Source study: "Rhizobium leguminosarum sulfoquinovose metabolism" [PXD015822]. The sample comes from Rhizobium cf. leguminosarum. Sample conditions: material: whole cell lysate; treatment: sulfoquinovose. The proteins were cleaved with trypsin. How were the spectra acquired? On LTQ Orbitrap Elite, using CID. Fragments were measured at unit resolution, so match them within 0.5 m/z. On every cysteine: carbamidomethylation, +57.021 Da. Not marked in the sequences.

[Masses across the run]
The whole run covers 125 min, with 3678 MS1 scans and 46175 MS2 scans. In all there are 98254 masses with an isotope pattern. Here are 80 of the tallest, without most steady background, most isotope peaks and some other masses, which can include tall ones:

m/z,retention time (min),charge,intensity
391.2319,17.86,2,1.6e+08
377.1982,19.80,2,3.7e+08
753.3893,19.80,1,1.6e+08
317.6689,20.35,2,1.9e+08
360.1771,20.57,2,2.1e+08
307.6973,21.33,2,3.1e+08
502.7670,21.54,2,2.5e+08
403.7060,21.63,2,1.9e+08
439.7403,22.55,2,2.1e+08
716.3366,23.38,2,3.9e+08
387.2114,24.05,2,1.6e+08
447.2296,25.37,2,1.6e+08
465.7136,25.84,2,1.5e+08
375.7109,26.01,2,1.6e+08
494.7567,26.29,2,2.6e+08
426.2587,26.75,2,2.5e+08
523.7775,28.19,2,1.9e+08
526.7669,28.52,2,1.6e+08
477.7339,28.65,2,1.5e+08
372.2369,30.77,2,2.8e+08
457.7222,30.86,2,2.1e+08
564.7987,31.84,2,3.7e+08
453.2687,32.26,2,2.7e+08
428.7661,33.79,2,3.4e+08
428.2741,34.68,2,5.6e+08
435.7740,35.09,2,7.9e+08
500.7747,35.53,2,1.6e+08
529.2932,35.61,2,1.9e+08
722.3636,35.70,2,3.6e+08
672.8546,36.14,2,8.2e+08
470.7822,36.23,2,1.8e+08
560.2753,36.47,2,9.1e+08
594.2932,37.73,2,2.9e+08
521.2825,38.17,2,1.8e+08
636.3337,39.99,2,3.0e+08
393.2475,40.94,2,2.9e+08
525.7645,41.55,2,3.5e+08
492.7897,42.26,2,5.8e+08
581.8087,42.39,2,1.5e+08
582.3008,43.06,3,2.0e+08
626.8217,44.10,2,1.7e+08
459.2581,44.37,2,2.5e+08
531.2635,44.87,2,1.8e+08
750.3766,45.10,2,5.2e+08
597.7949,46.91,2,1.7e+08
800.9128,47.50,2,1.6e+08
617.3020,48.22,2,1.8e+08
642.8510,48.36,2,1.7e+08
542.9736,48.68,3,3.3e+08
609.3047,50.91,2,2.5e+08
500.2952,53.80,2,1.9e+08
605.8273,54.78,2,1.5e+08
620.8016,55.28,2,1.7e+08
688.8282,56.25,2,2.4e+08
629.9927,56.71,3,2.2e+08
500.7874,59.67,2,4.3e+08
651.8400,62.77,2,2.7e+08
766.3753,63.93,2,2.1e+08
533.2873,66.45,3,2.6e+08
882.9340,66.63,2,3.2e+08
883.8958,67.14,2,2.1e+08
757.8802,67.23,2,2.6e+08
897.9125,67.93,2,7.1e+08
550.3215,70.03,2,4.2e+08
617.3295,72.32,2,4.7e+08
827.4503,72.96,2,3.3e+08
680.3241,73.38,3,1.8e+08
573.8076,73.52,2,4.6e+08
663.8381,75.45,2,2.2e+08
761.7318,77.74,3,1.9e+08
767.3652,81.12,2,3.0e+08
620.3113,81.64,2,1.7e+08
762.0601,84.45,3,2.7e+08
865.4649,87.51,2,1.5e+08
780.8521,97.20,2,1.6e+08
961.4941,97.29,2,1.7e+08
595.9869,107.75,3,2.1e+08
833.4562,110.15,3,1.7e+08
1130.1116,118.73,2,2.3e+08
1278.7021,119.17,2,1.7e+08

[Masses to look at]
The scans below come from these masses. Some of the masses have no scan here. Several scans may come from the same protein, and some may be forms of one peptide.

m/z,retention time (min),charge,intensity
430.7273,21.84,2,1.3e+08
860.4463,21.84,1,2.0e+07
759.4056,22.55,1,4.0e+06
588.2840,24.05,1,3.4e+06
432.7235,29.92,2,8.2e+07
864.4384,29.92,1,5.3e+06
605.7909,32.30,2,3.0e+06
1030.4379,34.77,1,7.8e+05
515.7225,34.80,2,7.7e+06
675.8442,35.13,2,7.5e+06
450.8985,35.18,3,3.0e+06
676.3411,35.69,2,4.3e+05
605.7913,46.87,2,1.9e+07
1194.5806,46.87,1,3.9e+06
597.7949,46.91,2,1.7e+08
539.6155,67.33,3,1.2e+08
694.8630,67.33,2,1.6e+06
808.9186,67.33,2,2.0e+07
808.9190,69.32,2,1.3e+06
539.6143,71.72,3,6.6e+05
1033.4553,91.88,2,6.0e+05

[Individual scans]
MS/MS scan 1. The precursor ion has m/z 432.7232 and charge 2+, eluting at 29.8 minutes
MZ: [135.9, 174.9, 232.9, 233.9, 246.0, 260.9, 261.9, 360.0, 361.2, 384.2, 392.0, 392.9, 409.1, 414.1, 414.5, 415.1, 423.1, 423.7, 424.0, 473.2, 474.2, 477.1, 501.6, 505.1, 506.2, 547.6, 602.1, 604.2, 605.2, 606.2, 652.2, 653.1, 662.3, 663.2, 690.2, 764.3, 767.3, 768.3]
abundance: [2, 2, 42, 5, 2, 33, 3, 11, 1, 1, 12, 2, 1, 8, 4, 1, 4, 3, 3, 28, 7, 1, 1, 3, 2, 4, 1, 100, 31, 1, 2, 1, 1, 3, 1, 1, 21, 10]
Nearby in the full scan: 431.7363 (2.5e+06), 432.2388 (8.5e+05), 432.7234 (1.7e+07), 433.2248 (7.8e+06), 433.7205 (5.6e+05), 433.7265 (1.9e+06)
Candidate: PYMLNAR
Estimated confidence: 0.99
Source protein: ABC transporter substrate-binding protein (HLI17_30835, A0A7Y2RB59, Rhizobium laguerreae)
Peak identities: 135.9 = imm. Y, 232.9 = a2, 246.0 = y2, 260.9 = b2, 360.0 = y3, 361.2 = y3 iso1, 392.0 = b3, 392.9 = b3 iso1, 423.7 = parent-18(2+), 473.2 = y4, 474.2 = y4 iso1, 505.1 = b4, 604.2 = y5, 605.2 = y5 iso1, 690.2 = b6, 767.3 = y6, 768.3 = y6 iso1

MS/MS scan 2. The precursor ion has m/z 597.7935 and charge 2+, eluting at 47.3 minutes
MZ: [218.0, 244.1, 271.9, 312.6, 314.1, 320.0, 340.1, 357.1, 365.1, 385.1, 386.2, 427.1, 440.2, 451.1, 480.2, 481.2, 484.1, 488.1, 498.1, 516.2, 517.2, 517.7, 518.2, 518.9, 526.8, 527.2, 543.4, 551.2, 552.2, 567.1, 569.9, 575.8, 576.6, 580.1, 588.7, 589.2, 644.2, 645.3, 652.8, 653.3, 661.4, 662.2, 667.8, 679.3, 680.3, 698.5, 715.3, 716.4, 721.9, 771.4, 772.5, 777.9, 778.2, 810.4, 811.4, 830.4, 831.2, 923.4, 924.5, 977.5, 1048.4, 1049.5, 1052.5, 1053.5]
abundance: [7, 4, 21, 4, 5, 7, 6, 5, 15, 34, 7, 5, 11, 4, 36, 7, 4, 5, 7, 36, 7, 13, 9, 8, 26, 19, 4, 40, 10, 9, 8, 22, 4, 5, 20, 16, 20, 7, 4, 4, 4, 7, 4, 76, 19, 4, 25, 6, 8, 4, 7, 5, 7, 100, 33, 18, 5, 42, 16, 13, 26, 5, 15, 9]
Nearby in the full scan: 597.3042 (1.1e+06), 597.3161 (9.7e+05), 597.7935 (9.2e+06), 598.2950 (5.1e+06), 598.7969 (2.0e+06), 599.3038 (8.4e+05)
Candidate: AAELMQADFAK
Estimated confidence: 0.99
Source protein: ABC transporter substrate-binding protein (HLI17_30835, A0A7Y2RB59, Rhizobium laguerreae)
Peak identities: 218.0 = y2, 244.1 = a3, 271.9 = b3, 340.1 = y6(2+), 357.1 = a4, 365.1 = y3, 385.1 = b4, 386.2 = b4 iso1, 480.2 = y4, 481.2 = y4 iso1, 498.1 = b5-18, 516.2 = b5, 517.2 = b5 iso1, 517.7 = y9-18(2+), 526.8 = y9(2+), 551.2 = y5, 552.2 = y5 iso1, 588.7 = parent-18(2+), 644.2 = b6, 645.3 = b6 iso1, 661.4 = y6-18, 662.2 = y6-17, 679.3 = y6, 680.3 = y6 iso1, 715.3 = b7, 716.4 = b7 iso1, 810.4 = y7, 811.4 = y7 iso1, 830.4 = b8, 923.4 = y8, 924.5 = y8 iso1, 977.5 = b9, 1048.4 = b10, 1049.5 = b10 iso1, 1052.5 = y9, 1053.5 = y9 iso1

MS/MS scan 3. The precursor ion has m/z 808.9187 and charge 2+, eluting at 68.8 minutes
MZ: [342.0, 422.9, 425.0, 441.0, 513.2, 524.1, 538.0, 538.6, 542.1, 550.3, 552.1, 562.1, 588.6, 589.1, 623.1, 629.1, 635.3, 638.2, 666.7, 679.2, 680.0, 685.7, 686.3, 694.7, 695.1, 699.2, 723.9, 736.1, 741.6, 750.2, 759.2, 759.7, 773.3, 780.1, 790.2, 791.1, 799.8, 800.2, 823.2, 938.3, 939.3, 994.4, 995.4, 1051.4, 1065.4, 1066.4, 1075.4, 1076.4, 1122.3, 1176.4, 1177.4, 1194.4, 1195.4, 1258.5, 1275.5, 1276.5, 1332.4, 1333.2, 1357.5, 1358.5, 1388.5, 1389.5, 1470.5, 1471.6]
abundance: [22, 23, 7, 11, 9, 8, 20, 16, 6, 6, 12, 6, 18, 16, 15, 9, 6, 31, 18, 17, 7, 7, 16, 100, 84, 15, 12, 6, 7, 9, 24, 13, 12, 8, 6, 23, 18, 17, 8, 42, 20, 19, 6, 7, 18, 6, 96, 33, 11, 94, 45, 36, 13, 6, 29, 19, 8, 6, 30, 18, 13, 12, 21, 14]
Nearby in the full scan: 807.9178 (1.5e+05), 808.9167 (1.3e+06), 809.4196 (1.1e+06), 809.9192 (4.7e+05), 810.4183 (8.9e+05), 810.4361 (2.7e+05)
Candidate: VEIVTHEWAEYLK
Estimated confidence: 0.99
Source protein: ABC transporter substrate-binding protein (HLI17_30835, A0A7Y2RB59, Rhizobium laguerreae)
Peak identities: 342.0 = b3, 441.0 = b4, 524.1 = b5-18, 538.0 = y8(2+), 542.1 = b5, 552.1 = y4, 588.6 = y9(2+) or b10-18(2+), 623.1 = y5, 638.2 = y10(2+), 679.2 = b6, 680.0 = b6 iso1, 685.7 = y11-18(2+), 694.7 = y11(2+), 759.2 = y12(2+), 790.2 = b7-18, 799.8 = parent-18(2+), 938.3 = y7, 939.3 = y7 iso1, 994.4 = b8, 995.4 = b8 iso1, 1065.4 = b9, 1066.4 = b9 iso1, 1075.4 = y8, 1076.4 = y8 iso1, 1176.4 = y9, 1177.4 = y9 iso1, 1194.4 = b10, 1195.4 = b10 iso1, 1258.5 = y10-17, 1275.5 = y10, 1276.5 = y10 iso1, 1357.5 = b11, 1358.5 = b11 iso1, 1388.5 = y11, 1389.5 = y11 iso1, 1470.5 = b12, 1471.6 = b12 iso1

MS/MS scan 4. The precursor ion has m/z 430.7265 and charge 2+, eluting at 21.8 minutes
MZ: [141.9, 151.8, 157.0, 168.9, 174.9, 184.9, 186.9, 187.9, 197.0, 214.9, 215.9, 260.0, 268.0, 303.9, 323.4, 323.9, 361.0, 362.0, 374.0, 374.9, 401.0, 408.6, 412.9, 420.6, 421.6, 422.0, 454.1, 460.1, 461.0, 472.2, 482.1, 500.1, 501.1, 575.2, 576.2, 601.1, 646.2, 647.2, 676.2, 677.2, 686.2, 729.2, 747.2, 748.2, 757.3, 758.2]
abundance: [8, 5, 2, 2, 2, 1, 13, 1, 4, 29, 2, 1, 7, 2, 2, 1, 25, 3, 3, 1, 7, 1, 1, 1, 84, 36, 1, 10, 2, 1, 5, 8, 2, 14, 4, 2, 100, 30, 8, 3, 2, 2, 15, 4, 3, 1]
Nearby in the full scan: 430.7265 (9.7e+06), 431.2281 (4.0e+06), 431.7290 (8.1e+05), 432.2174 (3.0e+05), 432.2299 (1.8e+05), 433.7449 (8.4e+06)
Candidate: LTADVGER
Estimated confidence: 0.99
Source protein: ABC transporter substrate-binding protein (HLI17_30835, A0A7Y2RB59, Rhizobium laguerreae)
Peak identities: 186.9 = a2, 197.0 = b2-18, 214.9 = b2, 268.0 = b3-18, 323.4 = y6(2+), 361.0 = y3, 362.0 = y3 iso1, 374.0 = y7(2+), 401.0 = b4, 421.6 = parent-18(2+), 460.1 = y4, 461.0 = y4 iso1, 482.1 = b5-18, 500.1 = b5, 501.1 = b5 iso1, 575.2 = y5, 576.2 = y5 iso1, 646.2 = y6, 647.2 = y6 iso1, 686.2 = b7, 747.2 = y7, 748.2 = y7 iso1

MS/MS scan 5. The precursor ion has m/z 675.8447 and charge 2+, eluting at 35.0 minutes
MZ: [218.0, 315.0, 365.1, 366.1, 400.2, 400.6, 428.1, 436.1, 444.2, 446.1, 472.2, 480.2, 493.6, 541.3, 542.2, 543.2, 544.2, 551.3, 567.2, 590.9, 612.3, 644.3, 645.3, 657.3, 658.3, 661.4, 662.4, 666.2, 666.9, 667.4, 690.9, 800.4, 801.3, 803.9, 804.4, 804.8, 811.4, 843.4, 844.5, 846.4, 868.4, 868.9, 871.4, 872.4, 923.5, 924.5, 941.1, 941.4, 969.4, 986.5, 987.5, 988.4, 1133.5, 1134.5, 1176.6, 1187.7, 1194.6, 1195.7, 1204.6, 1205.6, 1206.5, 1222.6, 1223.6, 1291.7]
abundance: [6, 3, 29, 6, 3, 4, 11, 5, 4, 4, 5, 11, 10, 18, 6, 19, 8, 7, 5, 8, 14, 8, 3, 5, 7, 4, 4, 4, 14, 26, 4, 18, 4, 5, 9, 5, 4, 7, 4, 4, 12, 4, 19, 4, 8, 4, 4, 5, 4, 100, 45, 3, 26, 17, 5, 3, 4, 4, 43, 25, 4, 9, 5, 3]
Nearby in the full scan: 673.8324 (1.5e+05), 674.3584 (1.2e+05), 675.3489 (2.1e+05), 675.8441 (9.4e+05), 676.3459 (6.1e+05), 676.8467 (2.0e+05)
Relative to scan 2, this peptide measures about 156.10 Da heavier. Recurring here: scan 2's y3, y4, y5 and y8. Moved by the same mass: that scan's b3 to 428.1 (b4 here), b4 to 541.3 (b5 here), b6 to 800.4 (b7 here), b7 to 871.4 (b8 here), b8 to 986.5 (b9 here).
Candidate: RAAELMQADFAK
Estimated confidence: 0.99
Source protein: ABC transporter substrate-binding protein (HLI17_30835, A0A7Y2RB59, Rhizobium laguerreae)
Peak identities: 365.1 = y3, 366.1 = y3 iso1, 400.2 = a4, 428.1 = b4, 480.2 = y4, 541.3 = b5, 542.2 = b5 iso1, 551.3 = y5, 666.9 = parent-18(2+), 800.4 = b7, 801.3 = b7 iso1, 871.4 = b8, 872.4 = b8 iso1, 923.5 = y8, 924.5 = y8 iso1, 969.4 = b9-17, 986.5 = b9, 987.5 = b9 iso1, 1133.5 = b10, 1134.5 = b10 iso1, 1187.7 = b11-17, 1194.6 = y11, 1195.7 = y11 iso1, 1204.6 = b11, 1205.6 = b11 iso1

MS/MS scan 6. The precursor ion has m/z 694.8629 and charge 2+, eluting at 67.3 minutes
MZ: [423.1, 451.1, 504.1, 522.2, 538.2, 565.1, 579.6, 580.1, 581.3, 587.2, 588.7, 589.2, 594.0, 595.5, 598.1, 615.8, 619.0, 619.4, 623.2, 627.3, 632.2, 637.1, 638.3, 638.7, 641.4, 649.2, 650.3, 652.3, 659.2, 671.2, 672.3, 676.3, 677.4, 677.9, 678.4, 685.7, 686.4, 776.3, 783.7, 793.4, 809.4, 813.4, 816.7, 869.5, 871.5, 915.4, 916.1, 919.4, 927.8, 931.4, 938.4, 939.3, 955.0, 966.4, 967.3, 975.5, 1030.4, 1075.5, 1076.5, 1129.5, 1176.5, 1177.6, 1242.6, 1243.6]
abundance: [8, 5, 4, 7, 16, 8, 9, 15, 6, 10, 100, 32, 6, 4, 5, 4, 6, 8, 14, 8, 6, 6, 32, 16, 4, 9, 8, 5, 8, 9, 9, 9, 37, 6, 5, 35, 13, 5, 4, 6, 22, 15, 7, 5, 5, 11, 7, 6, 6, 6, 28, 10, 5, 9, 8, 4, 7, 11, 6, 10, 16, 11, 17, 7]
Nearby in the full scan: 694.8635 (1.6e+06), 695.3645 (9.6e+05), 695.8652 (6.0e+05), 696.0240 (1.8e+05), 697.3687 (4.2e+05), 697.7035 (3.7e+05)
Against scan 3, this peptide measures about 228.11 Da lighter. Recurring here: that scan's y5, y7, y8, y8(2+), y9 and y10(2+). Shifted by that mass: scan 3's b6 to 451.1 (b4 here), b10 to 966.4 (b8 here), b11 to 1129.5 (b9 here), b12 to 1242.6 (b10 here).
Candidate: IVTHEWAEYLK
Estimated confidence: 0.99
Source protein: ABC transporter substrate-binding protein (HLI17_30835, A0A7Y2RB59, Rhizobium laguerreae)
Peak identities: 451.1 = b4, 538.2 = y8(2+), 588.7 = y9(2+), 623.2 = y5, 638.3 = y10(2+), 685.7 = parent-18(2+), 809.4 = y6, 938.4 = y7, 939.3 = y7 iso1, 966.4 = b8, 1075.5 = y8, 1076.5 = y8 iso1, 1129.5 = b9, 1176.5 = y9, 1177.6 = y9 iso1, 1242.6 = b10, 1243.6 = b10 iso1

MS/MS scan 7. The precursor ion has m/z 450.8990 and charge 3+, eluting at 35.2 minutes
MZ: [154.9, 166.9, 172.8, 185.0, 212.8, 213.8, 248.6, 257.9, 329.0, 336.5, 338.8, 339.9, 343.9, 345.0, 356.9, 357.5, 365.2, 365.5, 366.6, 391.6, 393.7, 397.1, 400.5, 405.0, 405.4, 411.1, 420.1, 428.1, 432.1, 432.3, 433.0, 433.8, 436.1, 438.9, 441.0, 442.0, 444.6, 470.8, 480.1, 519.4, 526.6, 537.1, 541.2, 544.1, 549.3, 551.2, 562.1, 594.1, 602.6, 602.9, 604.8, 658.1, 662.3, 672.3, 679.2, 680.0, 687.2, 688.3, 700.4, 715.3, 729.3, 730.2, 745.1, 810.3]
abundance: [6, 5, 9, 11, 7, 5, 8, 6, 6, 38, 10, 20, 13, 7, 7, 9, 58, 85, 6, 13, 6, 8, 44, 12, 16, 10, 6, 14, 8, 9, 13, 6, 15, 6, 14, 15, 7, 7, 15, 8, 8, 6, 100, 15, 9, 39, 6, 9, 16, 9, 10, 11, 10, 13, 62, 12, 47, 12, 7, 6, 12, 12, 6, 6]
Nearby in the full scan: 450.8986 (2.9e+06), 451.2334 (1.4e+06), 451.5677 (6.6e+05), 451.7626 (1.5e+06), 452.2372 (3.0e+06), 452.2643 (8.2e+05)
Same neutral mass as scan 5, at another charge and at about the same time. Shared peaks include that scan's b4, b5, y3, y4 and y5.
Candidate: RAAELMQADFAK
Estimated confidence: 0.99
Source protein: ABC transporter substrate-binding protein (HLI17_30835, A0A7Y2RB59, Rhizobium laguerreae)
Peak identities: 336.5 = b6(2+), 339.9 = y6(2+), 365.2 = y3, 391.6 = b7-18(2+), 400.5 = b7(2+), 405.4 = y7(2+), 411.1 = b4-17, 428.1 = b4, 436.1 = b8(2+), 480.1 = y4, 526.6 = y9(2+), 541.2 = b5, 551.2 = y5, 562.1 = y10(2+), 602.6 = b11(2+), 672.3 = b6, 679.2 = y6, 810.3 = y7

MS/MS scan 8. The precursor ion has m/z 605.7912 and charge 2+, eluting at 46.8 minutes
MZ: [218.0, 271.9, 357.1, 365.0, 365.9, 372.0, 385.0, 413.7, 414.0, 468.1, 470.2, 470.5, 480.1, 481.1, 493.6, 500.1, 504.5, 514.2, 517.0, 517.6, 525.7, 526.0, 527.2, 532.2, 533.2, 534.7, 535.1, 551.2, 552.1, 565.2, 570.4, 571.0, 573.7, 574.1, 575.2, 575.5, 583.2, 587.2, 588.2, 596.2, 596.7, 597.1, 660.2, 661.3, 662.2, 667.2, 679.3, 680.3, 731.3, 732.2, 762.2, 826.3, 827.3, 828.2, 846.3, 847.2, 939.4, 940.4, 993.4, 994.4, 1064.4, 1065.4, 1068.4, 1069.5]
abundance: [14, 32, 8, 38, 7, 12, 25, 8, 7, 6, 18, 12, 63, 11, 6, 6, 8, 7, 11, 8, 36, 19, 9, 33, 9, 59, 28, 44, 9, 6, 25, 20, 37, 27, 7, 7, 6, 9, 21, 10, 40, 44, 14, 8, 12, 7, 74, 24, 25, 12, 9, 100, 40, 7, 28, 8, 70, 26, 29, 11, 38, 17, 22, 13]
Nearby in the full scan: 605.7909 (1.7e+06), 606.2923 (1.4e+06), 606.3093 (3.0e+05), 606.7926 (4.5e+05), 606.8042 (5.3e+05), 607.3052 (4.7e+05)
Relative to scan 2, this peptide measures about 16.00 Da heavier. Recurring here: that scan's b3, b4, y2, y3, y4, y5 and y6. Shifted by that mass: that scan's b5 to 532.2, b6 to 660.2, b7 to 731.3, b8 to 846.3, b9 to 993.4.
Candidate: AAELM(ox)QADFAK
Estimated confidence: 0.99
Source protein: ABC transporter substrate-binding protein (HLI17_30835, A0A7Y2RB59, Rhizobium laguerreae)
Peak identities: 218.0 = y2, 271.9 = b3, 357.1 = a4, 365.0 = y3, 365.9 = y3 iso1, 385.0 = b4, 413.7 = y7(2+), 470.2 = y8(2+), 480.1 = y4, 481.1 = y4 iso1, 514.2 = b5-18, 532.2 = b5, 534.7 = y9(2+), 551.2 = y5, 552.1 = y5 iso1, 570.4 = y10(2+), 597.1 = parent-18(2+), 660.2 = b6, 662.2 = y6-17, 679.3 = y6, 680.3 = y6 iso1, 731.3 = b7, 732.2 = b7 iso1, 826.3 = y7, 827.3 = y7 iso1, 846.3 = b8, 847.2 = b8 iso1, 939.4 = y8, 940.4 = y8 iso1, 993.4 = b9, 994.4 = b9 iso1, 1064.4 = b10, 1065.4 = b10 iso1, 1068.4 = y9, 1069.5 = y9 iso1

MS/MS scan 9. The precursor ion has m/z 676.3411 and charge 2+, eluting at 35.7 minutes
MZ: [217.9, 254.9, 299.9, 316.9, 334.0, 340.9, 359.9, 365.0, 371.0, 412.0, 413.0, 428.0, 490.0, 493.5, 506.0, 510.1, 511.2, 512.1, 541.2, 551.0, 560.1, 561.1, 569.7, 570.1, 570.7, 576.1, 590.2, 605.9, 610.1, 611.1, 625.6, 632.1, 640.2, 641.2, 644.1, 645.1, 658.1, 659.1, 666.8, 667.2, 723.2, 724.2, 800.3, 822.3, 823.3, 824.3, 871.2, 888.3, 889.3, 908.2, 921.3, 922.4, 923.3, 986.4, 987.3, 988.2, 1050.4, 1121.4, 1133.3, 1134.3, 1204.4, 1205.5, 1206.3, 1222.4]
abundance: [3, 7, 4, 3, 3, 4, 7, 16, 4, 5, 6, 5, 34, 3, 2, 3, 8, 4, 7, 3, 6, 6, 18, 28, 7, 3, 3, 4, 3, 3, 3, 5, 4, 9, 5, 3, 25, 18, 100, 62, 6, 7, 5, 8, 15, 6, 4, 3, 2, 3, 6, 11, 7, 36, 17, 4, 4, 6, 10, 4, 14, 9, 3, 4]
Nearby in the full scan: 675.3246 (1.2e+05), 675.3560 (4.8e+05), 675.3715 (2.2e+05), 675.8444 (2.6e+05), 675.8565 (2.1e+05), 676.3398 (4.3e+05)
Candidate: RAAELMQADFAK via the M+1 peak
Estimated confidence: 0.90
Source protein: ABC transporter substrate-binding protein (HLI17_30835, A0A7Y2RB59, Rhizobium laguerreae)
Peak identities: 365.0 = y3, 428.0 = b4, 541.2 = b5, 551.0 = y5, 666.8 = parent-18(2+), 800.3 = b7, 871.2 = b8, 986.4 = b9, 987.3 = b9 iso1, 1133.3 = b10, 1134.3 = b10 iso1, 1204.4 = b11, 1205.5 = b11 iso1

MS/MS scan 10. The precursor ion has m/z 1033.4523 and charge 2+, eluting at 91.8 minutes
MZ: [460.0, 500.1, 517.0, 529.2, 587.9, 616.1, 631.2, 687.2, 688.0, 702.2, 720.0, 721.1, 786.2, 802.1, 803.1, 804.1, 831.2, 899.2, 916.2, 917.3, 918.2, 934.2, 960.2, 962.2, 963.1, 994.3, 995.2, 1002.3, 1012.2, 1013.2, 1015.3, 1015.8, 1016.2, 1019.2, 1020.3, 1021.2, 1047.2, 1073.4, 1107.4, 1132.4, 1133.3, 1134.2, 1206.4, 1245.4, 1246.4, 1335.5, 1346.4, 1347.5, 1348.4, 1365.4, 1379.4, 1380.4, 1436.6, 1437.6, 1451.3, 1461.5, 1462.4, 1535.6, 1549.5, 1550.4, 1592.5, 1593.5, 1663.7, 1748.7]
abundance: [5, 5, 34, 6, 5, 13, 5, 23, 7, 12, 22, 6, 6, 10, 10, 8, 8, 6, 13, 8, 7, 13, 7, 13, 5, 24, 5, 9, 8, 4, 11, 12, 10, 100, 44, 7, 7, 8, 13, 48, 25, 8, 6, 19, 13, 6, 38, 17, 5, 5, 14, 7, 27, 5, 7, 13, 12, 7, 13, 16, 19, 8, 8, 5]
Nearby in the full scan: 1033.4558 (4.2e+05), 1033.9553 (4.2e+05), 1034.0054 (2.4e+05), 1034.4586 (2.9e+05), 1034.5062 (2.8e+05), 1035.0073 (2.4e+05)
Candidate: PDNFMDTLLGCDAVGGNNR
Estimated confidence: 0.99
Source protein: ABC transporter substrate-binding protein (HLI17_30835, A0A7Y2RB59, Rhizobium laguerreae)
Peak identities: 460.0 = y4, 500.1 = y5-17, 517.0 = y5, 587.9 = b5-17, 616.1 = y6, 687.2 = y7, 688.0 = y7 iso1, 702.2 = b6-18, 720.0 = b6, 721.1 = b6 iso1, 802.1 = y8, 916.2 = b8-18, 934.2 = b8, 962.2 = y9, 963.1 = y9 iso1, 1002.3 = y10-17, 1019.2 = y10, 1020.3 = y10 iso1, 1047.2 = b9, 1132.4 = y11, 1133.3 = y11 iso1, 1245.4 = y12, 1246.4 = y12 iso1, 1346.4 = y13, 1347.5 = y13 iso1, 1379.4 = b12, 1380.4 = b12 iso1, 1461.5 = y14, 1462.4 = y14 iso1, 1549.5 = b14, 1550.4 = b14 iso1, 1592.5 = y15, 1593.5 = y15 iso1

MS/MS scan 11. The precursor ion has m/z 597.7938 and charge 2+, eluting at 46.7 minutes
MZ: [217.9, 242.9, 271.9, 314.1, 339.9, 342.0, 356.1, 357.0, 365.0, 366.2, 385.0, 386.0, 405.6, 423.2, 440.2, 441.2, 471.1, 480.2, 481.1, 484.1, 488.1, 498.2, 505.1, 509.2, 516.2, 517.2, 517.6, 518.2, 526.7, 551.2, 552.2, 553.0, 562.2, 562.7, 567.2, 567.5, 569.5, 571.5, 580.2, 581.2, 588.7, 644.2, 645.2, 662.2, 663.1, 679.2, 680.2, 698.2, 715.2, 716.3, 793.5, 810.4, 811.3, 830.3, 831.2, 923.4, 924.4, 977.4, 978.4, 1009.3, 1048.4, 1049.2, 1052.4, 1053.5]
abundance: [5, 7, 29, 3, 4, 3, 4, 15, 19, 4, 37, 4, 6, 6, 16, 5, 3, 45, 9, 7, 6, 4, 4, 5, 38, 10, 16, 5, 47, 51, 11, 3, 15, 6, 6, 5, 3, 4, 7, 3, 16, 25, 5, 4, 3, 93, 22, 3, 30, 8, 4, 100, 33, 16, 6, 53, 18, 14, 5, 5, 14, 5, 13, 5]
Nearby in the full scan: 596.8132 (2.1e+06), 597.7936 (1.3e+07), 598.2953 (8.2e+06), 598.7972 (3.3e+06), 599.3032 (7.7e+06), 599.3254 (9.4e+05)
Same precursor as scan 2. The peaks in common include scan 2's y3, y4, y5, y6, y7, y8, y9 and y9(2+).
Candidate: AAELMQADFAK
Estimated confidence: 0.99
Source protein: ABC transporter substrate-binding protein (HLI17_30835, A0A7Y2RB59, Rhizobium laguerreae)
Peak identities: 217.9 = y2, 271.9 = b3, 357.0 = a4, 365.0 = y3, 366.2 = y3 iso1, 385.0 = b4, 386.0 = b4 iso1, 405.6 = y7(2+), 480.2 = y4, 481.1 = y4 iso1, 498.2 = b5-18, 516.2 = b5, 517.2 = b5 iso1, 526.7 = y9(2+), 551.2 = y5, 552.2 = y5 iso1, 562.2 = y10(2+), 588.7 = parent-18(2+), 644.2 = b6, 645.2 = b6 iso1, 662.2 = y6-17, 679.2 = y6, 680.2 = y6 iso1, 698.2 = b7-17, 715.2 = b7, 716.3 = b7 iso1, 810.4 = y7, 811.3 = y7 iso1, 830.3 = b8, 831.2 = b8 iso1, 923.4 = y8, 924.4 = y8 iso1, 977.4 = b9, 978.4 = b9 iso1, 1048.4 = b10, 1049.2 = b10 iso1, 1052.4 = y9, 1053.5 = y9 iso1

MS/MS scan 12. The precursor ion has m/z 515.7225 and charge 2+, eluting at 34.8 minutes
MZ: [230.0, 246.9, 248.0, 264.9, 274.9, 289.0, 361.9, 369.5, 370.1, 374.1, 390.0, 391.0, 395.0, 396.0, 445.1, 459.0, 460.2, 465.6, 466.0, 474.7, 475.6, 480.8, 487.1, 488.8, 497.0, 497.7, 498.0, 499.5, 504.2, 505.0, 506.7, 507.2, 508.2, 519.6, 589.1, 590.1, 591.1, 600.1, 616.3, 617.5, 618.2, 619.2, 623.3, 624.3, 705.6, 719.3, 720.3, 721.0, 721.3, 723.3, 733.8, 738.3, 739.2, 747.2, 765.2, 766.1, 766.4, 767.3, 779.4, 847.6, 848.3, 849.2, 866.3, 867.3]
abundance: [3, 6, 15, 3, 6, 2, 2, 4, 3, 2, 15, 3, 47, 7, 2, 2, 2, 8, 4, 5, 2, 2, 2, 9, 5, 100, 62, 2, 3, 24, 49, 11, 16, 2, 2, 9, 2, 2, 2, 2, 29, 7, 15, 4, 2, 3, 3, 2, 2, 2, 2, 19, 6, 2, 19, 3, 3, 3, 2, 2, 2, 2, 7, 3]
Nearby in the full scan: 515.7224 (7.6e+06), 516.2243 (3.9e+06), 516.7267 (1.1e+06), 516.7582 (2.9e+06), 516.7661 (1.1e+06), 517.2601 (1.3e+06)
Candidate: EYDDLM(ox)TK
Estimated confidence: 0.95
Source protein: ABC transporter substrate-binding protein (HLI17_30835, A0A7Y2RB59, Rhizobium laguerreae)
Peak identities: 230.0 = y2-18, 248.0 = y2, 390.0 = b3-18, 395.0 = y3, 396.0 = y3 iso1, 505.0 = b4-18, 506.7 = parent-18(2+), 508.2 = y4, 618.2 = b5-18, 619.2 = b5-18 iso1, 623.3 = y5, 624.3 = y5 iso1, 720.3 = y6-18, 738.3 = y6, 739.2 = y6 iso1, 765.2 = b6-18, 766.1 = b6-18 iso1, 866.3 = b7-18, 867.3 = b7-18 iso1

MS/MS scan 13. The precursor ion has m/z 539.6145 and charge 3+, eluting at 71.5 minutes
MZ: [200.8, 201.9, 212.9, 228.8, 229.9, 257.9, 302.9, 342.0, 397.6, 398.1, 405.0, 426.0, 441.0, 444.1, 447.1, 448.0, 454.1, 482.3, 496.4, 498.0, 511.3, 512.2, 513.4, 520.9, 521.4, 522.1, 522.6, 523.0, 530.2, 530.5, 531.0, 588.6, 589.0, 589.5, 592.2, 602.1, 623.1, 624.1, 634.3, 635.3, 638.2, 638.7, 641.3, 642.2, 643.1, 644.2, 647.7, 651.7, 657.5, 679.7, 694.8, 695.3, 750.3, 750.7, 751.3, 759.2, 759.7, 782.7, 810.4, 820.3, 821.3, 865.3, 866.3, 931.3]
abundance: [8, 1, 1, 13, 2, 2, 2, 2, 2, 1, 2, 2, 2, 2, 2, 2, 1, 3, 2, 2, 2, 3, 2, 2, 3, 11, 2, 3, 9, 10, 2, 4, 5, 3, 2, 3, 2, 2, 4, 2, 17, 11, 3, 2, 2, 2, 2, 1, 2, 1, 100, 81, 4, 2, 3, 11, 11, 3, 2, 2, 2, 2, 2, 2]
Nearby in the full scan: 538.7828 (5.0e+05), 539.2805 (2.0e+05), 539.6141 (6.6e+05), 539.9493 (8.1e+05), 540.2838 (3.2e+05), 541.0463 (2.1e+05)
Same neutral mass as scan 3, at another charge, but 3 min later. Recurring here: that scan's y10(2+), y11(2+) and y12(2+).
Candidate: VEIVTHEWAEYLK
Estimated confidence: 0.99
Source protein: ABC transporter substrate-binding protein (HLI17_30835, A0A7Y2RB59, Rhizobium laguerreae)
Peak identities: 228.8 = b2, 638.2 = y10(2+), 694.8 = y11(2+), 759.2 = y12(2+)

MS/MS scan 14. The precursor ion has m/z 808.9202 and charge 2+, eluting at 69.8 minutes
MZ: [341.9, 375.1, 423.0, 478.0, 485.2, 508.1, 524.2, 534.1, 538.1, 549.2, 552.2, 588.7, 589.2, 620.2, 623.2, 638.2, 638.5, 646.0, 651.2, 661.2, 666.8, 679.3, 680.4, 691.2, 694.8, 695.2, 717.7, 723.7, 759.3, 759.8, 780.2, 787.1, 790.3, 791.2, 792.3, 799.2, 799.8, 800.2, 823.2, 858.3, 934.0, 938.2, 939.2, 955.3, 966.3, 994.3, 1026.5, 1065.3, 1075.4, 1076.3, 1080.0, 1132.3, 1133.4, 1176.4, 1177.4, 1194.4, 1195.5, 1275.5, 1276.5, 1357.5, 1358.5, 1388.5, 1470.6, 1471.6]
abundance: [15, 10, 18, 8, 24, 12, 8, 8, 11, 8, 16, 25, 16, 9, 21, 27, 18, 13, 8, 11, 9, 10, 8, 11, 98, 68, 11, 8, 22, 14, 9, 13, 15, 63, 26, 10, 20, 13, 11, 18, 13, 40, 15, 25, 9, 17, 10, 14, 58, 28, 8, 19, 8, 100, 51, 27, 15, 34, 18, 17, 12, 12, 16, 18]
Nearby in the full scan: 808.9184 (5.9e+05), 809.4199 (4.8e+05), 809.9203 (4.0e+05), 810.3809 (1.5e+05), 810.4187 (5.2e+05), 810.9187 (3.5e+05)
Same precursor as scan 3. Recurring here: scan 3's y7, y8, y9, y10, y10(2+), y11, y11(2+) and y12(2+).
Candidate: VEIVTHEWAEYLK
Estimated confidence: 0.99
Source protein: ABC transporter substrate-binding protein (HLI17_30835, A0A7Y2RB59, Rhizobium laguerreae)
Peak identities: 341.9 = b3, 423.0 = y3 or b4-18, 524.2 = b5-18, 534.1 = y4-18, 552.2 = y4, 588.7 = y9(2+) or b10-18(2+), 623.2 = y5, 638.2 = y10(2+), 661.2 = b6-18, 679.3 = b6, 694.8 = y11(2+), 759.3 = y12(2+), 790.3 = b7-18, 799.8 = parent-18(2+), 938.2 = y7, 939.2 = y7 iso1, 994.3 = b8, 1065.3 = b9, 1075.4 = y8, 1076.3 = y8 iso1, 1176.4 = y9, 1177.4 = y9 iso1, 1194.4 = b10, 1195.5 = b10 iso1, 1275.5 = y10, 1276.5 = y10 iso1, 1357.5 = b11, 1358.5 = b11 iso1, 1388.5 = y11, 1470.6 = b12

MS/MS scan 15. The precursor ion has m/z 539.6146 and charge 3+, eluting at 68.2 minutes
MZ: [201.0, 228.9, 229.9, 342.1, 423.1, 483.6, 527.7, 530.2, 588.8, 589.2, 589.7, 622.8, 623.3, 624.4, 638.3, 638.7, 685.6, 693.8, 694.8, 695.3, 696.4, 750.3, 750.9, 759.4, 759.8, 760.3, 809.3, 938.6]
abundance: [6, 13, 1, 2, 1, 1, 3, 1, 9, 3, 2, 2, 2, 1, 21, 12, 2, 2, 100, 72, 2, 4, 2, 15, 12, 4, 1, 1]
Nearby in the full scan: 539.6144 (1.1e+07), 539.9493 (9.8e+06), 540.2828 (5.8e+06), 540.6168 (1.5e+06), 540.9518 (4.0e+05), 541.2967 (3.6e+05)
The same precursor as scan 13, but 3 min earlier. Shared peaks include that scan's b2, y10(2+), y11(2+) and y12(2+).
Candidate: VEIVTHEWAEYLK
Estimated confidence: 0.99
Source protein: ABC transporter substrate-binding protein (HLI17_30835, A0A7Y2RB59, Rhizobium laguerreae)
Peak identities: 201.0 = a2, 228.9 = b2, 588.8 = y9(2+) or b10-18(2+), 638.3 = y10(2+), 694.8 = y11(2+), 750.3 = y12-18(2+), 759.4 = y12(2+)

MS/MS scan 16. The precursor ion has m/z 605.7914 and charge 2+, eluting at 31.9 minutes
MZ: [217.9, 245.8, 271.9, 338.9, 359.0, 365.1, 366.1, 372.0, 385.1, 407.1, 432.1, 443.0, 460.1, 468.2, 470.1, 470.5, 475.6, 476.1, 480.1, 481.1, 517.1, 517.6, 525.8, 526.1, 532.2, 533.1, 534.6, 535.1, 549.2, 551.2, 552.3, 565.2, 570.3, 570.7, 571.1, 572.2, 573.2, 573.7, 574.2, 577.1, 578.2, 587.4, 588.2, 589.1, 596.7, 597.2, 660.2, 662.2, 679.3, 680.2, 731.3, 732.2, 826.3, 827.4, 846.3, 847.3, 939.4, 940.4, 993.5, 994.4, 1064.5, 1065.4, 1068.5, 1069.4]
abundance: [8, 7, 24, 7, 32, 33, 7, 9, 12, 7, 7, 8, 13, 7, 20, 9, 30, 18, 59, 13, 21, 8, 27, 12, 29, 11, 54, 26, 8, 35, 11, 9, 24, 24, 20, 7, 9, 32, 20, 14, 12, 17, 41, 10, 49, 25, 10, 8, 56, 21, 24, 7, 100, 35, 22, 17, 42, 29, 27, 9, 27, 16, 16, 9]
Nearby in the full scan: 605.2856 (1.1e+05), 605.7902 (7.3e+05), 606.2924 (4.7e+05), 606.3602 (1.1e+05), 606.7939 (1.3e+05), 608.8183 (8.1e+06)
The same precursor as scan 8, but 15 min earlier. The peaks in common include scan 8's y4, y5, y6, y7, y8, y9, y9(2+) and y10(2+).
Candidate: AAELM(ox)QADFAK
Estimated confidence: 0.99
Source protein: ABC transporter substrate-binding protein (HLI17_30835, A0A7Y2RB59, Rhizobium laguerreae)
Peak identities: 217.9 = y2, 271.9 = b3, 365.1 = y3, 366.1 = y3 iso1, 385.1 = b4, 480.1 = y4, 481.1 = y4 iso1, 532.2 = b5, 533.1 = b5 iso1, 534.6 = y9(2+), 551.2 = y5, 552.3 = y5 iso1, 570.3 = y10(2+), 596.7 = parent-18(2+), 660.2 = b6, 662.2 = y6-17, 679.3 = y6, 680.2 = y6 iso1, 731.3 = b7, 732.2 = b7 iso1, 826.3 = y7, 827.4 = y7 iso1, 846.3 = b8, 939.4 = y8, 940.4 = y8 iso1, 993.5 = b9, 994.4 = b9 iso1, 1064.5 = b10, 1065.4 = b10 iso1, 1068.5 = y9, 1069.4 = y9 iso1

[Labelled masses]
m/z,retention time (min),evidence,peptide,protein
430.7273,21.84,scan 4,LTADVGER,ABC transporter substrate-binding protein (A0A7Y2RB59)
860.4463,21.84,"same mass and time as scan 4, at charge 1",LTADVGER,ABC transporter substrate-binding protein (A0A7Y2RB59)
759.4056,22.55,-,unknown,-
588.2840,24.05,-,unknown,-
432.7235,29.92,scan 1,PYMLNAR,ABC transporter substrate-binding protein (A0A7Y2RB59)
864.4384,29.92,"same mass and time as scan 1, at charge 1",PYMLNAR,ABC transporter substrate-binding protein (A0A7Y2RB59)
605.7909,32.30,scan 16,AAELM(ox)QADFAK,ABC transporter substrate-binding protein (A0A7Y2RB59)
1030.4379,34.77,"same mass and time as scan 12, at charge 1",EYDDLM(ox)TK,ABC transporter substrate-binding protein (A0A7Y2RB59)
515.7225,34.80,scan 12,EYDDLM(ox)TK,ABC transporter substrate-binding protein (A0A7Y2RB59)
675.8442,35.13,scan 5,RAAELMQADFAK,ABC transporter substrate-binding protein (A0A7Y2RB59)
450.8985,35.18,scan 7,RAAELMQADFAK,ABC transporter substrate-binding protein (A0A7Y2RB59)
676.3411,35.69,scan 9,RAAELMQADFAK via the M+1 peak,ABC transporter substrate-binding protein (A0A7Y2RB59)
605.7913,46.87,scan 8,AAELM(ox)QADFAK,ABC transporter substrate-binding protein (A0A7Y2RB59)
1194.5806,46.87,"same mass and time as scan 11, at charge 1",AAELMQADFAK,ABC transporter substrate-binding protein (A0A7Y2RB59)
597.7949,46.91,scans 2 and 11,AAELMQADFAK,ABC transporter substrate-binding protein (A0A7Y2RB59)
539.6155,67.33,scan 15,VEIVTHEWAEYLK,ABC transporter substrate-binding protein (A0A7Y2RB59)
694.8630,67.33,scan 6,IVTHEWAEYLK,ABC transporter substrate-binding protein (A0A7Y2RB59)
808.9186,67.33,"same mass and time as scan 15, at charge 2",VEIVTHEWAEYLK,ABC transporter substrate-binding protein (A0A7Y2RB59)
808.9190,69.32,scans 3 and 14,VEIVTHEWAEYLK,ABC transporter substrate-binding protein (A0A7Y2RB59)
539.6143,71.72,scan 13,VEIVTHEWAEYLK,ABC transporter substrate-binding protein (A0A7Y2RB59)
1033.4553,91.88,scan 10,PDNFMDTLLGCDAVGGNNR,ABC transporter substrate-binding protein (A0A7Y2RB59)

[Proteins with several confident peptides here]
- Scans 1, 2, 3, 4, 5, 6, 7, 8, 9, 10, 11, 12, 13, 14, 15 and 16: 8 peptides of ABC transporter substrate-binding protein (HLI17_30835, A0A7Y2RB59, Rhizobium laguerreae). These scans cover residues 379-397, 402-414, 436-454, 461-468 and 471-478 of its 531 residues.